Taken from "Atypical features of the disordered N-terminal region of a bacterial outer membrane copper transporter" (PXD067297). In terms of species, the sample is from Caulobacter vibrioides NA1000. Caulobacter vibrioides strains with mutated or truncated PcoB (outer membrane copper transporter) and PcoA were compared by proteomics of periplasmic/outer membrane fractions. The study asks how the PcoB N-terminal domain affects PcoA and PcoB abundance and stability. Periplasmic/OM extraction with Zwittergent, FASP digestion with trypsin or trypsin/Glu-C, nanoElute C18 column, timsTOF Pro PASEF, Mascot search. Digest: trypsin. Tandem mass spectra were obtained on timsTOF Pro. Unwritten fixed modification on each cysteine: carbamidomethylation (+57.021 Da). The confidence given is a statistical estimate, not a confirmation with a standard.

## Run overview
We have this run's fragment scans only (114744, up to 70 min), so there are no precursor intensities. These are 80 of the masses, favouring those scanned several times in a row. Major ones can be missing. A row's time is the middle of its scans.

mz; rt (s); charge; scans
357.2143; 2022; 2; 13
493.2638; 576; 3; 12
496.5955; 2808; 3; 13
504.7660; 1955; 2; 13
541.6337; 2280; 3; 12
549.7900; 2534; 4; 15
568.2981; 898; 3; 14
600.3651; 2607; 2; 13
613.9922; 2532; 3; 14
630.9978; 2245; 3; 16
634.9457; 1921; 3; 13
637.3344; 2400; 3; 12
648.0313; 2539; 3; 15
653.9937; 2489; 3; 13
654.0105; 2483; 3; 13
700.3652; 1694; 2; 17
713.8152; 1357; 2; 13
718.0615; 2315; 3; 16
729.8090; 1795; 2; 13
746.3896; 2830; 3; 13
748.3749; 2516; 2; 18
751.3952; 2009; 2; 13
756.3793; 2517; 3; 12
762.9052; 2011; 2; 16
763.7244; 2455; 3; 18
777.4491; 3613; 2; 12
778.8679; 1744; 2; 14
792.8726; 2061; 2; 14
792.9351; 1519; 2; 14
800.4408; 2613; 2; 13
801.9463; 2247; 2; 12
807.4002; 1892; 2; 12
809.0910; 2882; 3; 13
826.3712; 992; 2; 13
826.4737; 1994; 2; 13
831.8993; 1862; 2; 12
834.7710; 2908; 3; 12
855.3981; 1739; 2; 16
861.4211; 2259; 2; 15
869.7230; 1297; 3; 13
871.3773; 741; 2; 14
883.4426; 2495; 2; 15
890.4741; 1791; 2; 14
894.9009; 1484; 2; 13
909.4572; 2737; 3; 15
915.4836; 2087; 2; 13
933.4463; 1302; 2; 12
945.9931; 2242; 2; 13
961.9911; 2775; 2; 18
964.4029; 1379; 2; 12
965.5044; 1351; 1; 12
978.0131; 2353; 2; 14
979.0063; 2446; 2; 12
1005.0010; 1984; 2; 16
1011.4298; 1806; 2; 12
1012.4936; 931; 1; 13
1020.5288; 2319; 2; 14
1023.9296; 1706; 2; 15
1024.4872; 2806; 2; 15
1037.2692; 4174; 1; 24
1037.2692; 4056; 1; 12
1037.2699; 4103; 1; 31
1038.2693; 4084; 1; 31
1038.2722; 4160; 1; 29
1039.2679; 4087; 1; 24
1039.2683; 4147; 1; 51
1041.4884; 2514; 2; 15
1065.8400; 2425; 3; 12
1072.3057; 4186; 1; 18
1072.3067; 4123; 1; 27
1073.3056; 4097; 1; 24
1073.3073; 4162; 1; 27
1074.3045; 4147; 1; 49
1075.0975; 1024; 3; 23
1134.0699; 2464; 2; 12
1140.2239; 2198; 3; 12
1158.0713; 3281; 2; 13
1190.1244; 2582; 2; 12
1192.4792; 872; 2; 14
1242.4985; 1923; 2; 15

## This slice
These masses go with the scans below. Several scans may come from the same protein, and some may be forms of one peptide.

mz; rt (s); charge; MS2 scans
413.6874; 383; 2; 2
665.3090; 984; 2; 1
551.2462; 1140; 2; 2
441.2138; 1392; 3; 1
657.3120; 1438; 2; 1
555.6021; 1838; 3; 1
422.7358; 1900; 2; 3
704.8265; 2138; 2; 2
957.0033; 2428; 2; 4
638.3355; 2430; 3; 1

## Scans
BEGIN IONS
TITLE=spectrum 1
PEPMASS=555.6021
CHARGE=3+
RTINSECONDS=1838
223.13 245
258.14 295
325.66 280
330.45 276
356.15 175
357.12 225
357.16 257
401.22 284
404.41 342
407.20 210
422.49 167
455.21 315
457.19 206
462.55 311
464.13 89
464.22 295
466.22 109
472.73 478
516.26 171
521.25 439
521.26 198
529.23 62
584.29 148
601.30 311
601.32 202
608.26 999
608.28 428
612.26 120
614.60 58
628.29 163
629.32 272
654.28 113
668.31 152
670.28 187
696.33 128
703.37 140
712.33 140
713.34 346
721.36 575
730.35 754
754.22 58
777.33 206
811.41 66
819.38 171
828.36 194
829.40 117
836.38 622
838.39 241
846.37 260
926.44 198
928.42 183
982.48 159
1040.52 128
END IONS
Peptide matches:
- QKGWETVDLSGGMEK, 90%
Peak annotations:
m/z 258.14: y2-H2O+
m/z 407.20: y3+
m/z 464.22: y4+
m/z 472.73: b8++
m/z 521.25: y5+
m/z 601.30: b11++
m/z 601.32: a5+
m/z 608.28: y6+
m/z 629.32: b5+
m/z 696.33: y13-NH3++
m/z 713.34: b6-NH3+
m/z 721.36: y7+
m/z 730.35: b6+
m/z 811.41: b7-H2O+
m/z 836.38: y8+
m/z 926.44: b8-H2O+
m/z 1040.52: b9-NH3+

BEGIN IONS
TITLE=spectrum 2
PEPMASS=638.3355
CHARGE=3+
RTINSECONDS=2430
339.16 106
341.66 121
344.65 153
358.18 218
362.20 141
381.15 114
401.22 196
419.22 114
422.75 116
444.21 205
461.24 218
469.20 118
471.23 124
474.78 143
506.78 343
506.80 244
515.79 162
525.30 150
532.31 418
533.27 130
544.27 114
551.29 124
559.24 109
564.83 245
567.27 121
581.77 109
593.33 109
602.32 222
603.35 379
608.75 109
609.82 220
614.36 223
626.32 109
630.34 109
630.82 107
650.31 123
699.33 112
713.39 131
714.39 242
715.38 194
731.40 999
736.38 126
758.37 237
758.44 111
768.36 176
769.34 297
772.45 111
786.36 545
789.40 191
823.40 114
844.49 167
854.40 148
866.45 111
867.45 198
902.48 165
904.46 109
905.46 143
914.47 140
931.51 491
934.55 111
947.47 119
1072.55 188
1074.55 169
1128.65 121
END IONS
Peptide matches:
- SENLQDVPVSIQALGSQK, 99%
Peak annotations:
m/z 362.20: y3+
m/z 401.22: y4-H2O+
m/z 419.22: y4+
m/z 422.75: y8++
m/z 444.21: b4+
m/z 506.80: y10-H2O++
m/z 525.30: int PVSIQ
m/z 532.31: y5+
m/z 603.35: y6+
m/z 713.39: y7-H2O+
m/z 714.39: y7-NH3+
m/z 731.40: y7+
m/z 758.37: a7+
m/z 768.36: b7-H2O+
m/z 769.34: b7-NH3+
m/z 786.36: b7+
m/z 844.49: y8+
m/z 931.51: y9+

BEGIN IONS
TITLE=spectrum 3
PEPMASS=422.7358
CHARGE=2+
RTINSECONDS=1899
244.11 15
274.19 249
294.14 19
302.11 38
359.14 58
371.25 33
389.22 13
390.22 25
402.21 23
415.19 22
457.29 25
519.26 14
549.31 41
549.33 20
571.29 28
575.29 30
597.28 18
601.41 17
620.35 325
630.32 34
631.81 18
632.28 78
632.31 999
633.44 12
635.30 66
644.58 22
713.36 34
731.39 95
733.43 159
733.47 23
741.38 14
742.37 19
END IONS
Peptide matches:
- LVGWDVR, 99%
Peak annotations:
m/z 244.11: int GW
m/z 274.19: y2+
m/z 302.11: int WD
m/z 359.14: int GWD
m/z 389.22: y3+
m/z 571.29: b5+
m/z 575.29: y4+
m/z 632.31: y5+
m/z 713.36: y6-H2O+
m/z 731.39: y6+

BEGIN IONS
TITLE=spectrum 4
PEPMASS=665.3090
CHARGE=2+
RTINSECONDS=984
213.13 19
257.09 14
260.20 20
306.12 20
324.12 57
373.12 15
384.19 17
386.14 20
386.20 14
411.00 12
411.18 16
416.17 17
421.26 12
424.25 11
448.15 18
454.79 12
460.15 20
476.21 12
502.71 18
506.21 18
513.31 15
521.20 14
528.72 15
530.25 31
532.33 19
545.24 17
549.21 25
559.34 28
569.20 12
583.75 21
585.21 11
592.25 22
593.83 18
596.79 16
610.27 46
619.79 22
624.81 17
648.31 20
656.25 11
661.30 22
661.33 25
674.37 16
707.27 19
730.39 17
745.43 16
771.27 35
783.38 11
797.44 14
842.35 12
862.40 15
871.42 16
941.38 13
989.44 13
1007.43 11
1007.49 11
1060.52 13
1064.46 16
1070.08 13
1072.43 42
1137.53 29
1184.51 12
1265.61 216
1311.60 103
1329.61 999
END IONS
Peptide matches:
- HGEGGM(ox)ADVAELK, 90%
Peak annotations:
m/z 260.20: y2+
m/z 306.12: b3-H2O+
m/z 386.14: b8++
m/z 559.34: y5+
m/z 585.21: b6+
m/z 592.25: b12++
m/z 656.25: b7+
m/z 674.37: y6+
m/z 707.27: b8-CH4SO+
m/z 771.27: b8+
m/z 941.38: b10+
m/z 1329.61: parent+

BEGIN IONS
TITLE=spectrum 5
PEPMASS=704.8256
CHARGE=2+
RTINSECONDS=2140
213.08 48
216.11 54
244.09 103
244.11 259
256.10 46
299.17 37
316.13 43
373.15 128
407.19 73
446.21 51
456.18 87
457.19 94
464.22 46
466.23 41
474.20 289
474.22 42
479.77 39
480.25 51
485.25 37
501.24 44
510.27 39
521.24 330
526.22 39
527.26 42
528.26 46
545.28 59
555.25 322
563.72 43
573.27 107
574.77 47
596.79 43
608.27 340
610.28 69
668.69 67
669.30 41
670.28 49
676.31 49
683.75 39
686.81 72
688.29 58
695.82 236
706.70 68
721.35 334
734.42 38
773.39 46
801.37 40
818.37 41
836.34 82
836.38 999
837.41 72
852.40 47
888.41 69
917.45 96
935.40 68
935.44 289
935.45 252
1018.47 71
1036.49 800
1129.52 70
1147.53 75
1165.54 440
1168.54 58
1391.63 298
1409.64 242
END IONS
Against scan 1, this peptide measures about 256.15 Da lighter. The peaks in common include that scan's y3+, y4+, y5+, y7+ and y8+. Shifted by that mass: that scan's b6+ to 474.20 (b4+ here).
Peptide matches:
- GWETVDLSGGMEK, 99%
Peak annotations:
m/z 244.11: b2+
m/z 316.13: int WE
m/z 373.15: b3+
m/z 407.19: y3+
m/z 446.21: y4-H2O+
m/z 456.18: b4-H2O+
m/z 464.22: y4+
m/z 474.20: b4+
m/z 521.24: y5+
m/z 555.25: b5-H2O+
m/z 573.27: b5+
m/z 574.77: y11-NH3++
m/z 608.27: y6+
m/z 670.28: b6-H2O+
m/z 676.31: y12++
m/z 688.29: b6+
m/z 695.82: parent-H2O++
m/z 721.35: y7+
m/z 773.39: a7+
m/z 801.37: b7+
m/z 818.37: y8-H2O+
m/z 836.38: y8+
m/z 888.41: b8+
m/z 917.45: y9-H2O+
m/z 935.45: y9+
m/z 1018.47: y10-H2O+
m/z 1036.49: y10+
m/z 1147.53: y11-H2O+
m/z 1165.54: y11+

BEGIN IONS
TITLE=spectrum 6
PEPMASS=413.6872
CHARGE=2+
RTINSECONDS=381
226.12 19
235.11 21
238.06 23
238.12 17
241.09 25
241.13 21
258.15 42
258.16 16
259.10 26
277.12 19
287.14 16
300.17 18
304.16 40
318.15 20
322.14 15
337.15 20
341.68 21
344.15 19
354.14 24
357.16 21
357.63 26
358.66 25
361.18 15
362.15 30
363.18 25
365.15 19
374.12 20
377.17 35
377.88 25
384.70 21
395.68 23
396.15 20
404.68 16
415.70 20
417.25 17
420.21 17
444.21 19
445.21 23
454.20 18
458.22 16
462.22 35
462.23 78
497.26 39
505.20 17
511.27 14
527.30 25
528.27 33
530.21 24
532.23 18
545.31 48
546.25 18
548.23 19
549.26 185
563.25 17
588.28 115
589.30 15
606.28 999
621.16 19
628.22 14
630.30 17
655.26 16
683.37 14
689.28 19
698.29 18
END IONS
Peptide matches:
- GYGSTGER, 99%
Peak annotations:
m/z 287.14: y2-NH3+
m/z 304.16: y2+
m/z 337.15: a4+
m/z 344.15: y3-NH3+
m/z 361.18: y3+
m/z 365.15: b4+
m/z 404.68: parent-H2O++
m/z 444.21: y4-H2O+
m/z 462.23: y4+
m/z 505.20: b6-H2O+
m/z 532.23: y5-NH3+
m/z 549.26: y5+
m/z 588.28: y6-H2O+
m/z 606.28: y6+

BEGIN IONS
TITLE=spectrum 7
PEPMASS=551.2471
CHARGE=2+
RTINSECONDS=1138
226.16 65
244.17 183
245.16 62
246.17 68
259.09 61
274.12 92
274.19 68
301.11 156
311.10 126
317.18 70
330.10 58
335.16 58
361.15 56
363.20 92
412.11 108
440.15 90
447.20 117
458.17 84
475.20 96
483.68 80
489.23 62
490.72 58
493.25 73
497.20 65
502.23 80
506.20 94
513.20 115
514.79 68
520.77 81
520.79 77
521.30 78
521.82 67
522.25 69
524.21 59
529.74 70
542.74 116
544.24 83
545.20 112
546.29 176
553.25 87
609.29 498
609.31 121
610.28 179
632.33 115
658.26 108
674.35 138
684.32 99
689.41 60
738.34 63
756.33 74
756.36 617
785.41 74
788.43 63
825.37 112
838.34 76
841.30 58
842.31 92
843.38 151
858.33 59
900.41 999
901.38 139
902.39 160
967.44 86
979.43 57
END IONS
Peptide matches:
- SNGSFSYDPK, 99%
Peak annotations:
m/z 226.16: y2-H2O+
m/z 244.17: y2+
m/z 475.20: b5-H2O+
m/z 522.25: y4+
m/z 542.74: parent-NH3++
m/z 609.29: y5+
m/z 738.34: y6-H2O+
m/z 756.36: y6+
m/z 825.37: y7-H2O+
m/z 841.30: b8-NH3+
m/z 843.38: y7+
m/z 858.33: b8+
m/z 900.41: y8+

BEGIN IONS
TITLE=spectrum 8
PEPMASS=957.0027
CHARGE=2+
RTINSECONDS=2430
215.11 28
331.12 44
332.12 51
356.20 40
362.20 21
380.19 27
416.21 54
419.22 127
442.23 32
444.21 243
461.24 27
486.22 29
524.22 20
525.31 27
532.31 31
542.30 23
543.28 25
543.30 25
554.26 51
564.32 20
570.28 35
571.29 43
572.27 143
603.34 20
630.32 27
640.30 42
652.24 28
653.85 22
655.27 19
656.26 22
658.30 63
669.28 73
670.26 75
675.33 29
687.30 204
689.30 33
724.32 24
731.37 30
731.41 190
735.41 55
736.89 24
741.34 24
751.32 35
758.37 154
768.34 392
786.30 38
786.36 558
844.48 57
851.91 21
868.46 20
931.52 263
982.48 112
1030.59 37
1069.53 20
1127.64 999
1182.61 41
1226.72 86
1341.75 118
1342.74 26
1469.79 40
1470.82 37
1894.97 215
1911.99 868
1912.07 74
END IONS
Same neutral mass as scan 2, at another charge and at about the same time. The peaks in common include scan 2's b7+, y3+, y4+, y5+, y6+, y7+, y8+ and y9+.
Peptide matches:
- SENLQDVPVSIQALGSQK, 99%
Peak annotations:
m/z 362.20: y3+
m/z 416.21: a4+
m/z 419.22: y4+
m/z 444.21: b4+
m/z 532.31: y5+
m/z 554.26: b5-H2O+
m/z 564.32: y11++
m/z 572.27: b5+
m/z 603.34: y6+
m/z 669.28: b6-H2O+
m/z 670.26: b6-NH3+
m/z 687.30: b6+
m/z 731.41: y7+
m/z 735.41: y14++
m/z 758.37: a7+
m/z 768.34: b7-H2O+
m/z 786.36: b7+
m/z 844.48: y8+
m/z 931.52: y9+
m/z 982.48: b9+
m/z 1030.59: y10+
m/z 1069.53: b10+
m/z 1127.64: y11+
m/z 1182.61: b11+
m/z 1226.72: y12+
m/z 1341.75: y13+
m/z 1469.79: y14+

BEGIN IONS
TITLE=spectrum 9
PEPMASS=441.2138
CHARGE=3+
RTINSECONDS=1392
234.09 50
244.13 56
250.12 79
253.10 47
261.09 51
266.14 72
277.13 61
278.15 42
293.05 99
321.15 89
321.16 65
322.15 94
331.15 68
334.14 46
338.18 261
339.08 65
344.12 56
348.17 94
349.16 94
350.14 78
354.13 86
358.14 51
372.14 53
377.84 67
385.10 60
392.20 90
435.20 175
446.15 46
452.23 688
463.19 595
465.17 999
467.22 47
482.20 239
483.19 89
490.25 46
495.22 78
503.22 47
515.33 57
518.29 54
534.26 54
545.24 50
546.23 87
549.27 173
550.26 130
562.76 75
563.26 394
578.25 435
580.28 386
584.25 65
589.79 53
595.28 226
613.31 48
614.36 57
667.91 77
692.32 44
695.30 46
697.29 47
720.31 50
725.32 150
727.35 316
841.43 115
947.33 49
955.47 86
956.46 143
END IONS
Peptide matches:
- QTHDIFQNYR, 99%
Peak annotations:
m/z 321.16: y2-NH3+
m/z 338.18: y2+
m/z 349.16: b3-H2O+
m/z 350.14: b3-NH3+
m/z 435.20: y3-NH3+
m/z 452.23: y3+
m/z 465.17: b4-NH3+
m/z 467.22: int THDI
m/z 482.20: b4+
m/z 563.26: y4-NH3+
m/z 578.25: b5-NH3+
m/z 580.28: y4+
m/z 595.28: b5+
m/z 725.32: b6-NH3+
m/z 727.35: y5+
m/z 955.47: y7+

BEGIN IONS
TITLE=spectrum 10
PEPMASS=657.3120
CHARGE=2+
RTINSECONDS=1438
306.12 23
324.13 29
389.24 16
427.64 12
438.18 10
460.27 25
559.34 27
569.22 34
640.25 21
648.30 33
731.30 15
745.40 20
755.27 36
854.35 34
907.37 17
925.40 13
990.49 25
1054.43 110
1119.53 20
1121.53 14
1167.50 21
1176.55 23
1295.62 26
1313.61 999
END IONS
Compared with scan 4, the neutral mass is about 15.99 Da lighter. Recurring here: that scan's y5+. Shifted by that mass: scan 4's b6+ to 569.22, b7+ to 640.25, b8+ to 755.27, b10+ to 925.40.
Peptide matches:
- HGEGGMADVAELK, 99%
Peak annotations:
m/z 306.12: b3-H2O+
m/z 324.13: b3+
m/z 389.24: y3+
m/z 438.18: b5+
m/z 460.27: y4+
m/z 559.34: y5+
m/z 569.22: b6+
m/z 640.25: b7+
m/z 648.30: parent-H2O++
m/z 745.40: y7+
m/z 755.27: b8+
m/z 854.35: b9+
m/z 907.37: b10-H2O+
m/z 925.40: b10+
m/z 990.49: y10+
m/z 1054.43: b11+
m/z 1119.53: y11+
m/z 1167.50: b12+
m/z 1176.55: y12+
m/z 1313.61: parent+

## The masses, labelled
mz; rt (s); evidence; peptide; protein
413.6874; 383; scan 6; GYGSTGER; TonB-dependent receptor (A0A0H3CB54)
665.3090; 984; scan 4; HGEGGM(ox)ADVAELK; Adenosine 5'-monophosphoramidase (A0A0H3CAT7)
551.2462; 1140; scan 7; SNGSFSYDPK; TonB-dependent receptor (A0A0H3CB54)
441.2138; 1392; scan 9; QTHDIFQNYR; TonB-dependent receptor (A0A0H3CB54)
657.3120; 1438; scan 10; HGEGGMADVAELK; Adenosine 5'-monophosphoramidase (A0A0H3CAT7)
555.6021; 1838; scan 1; QKGWETVDLSGGMEK; TonB-dependent receptor (A0A0H3CB54)
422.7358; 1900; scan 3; LVGWDVR; TonB-dependent receptor (A0A0H3CB54)
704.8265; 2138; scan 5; GWETVDLSGGMEK; TonB-dependent receptor (A0A0H3CB54)
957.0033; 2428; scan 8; SENLQDVPVSIQALGSQK; TonB-dependent receptor (A0A0H3CB54)
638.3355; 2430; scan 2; SENLQDVPVSIQALGSQK; TonB-dependent receptor (A0A0H3CB54)

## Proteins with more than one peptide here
- Scans 1, 2, 3, 5, 6, 7, 8 and 9: 7 peptides of TonB-dependent receptor (CCNA_03227, A0A0H3CB54). These scans cover residues 51-68, 213-219, 289-298, 413-422, 489-496 and 730-744 of its 796 residues.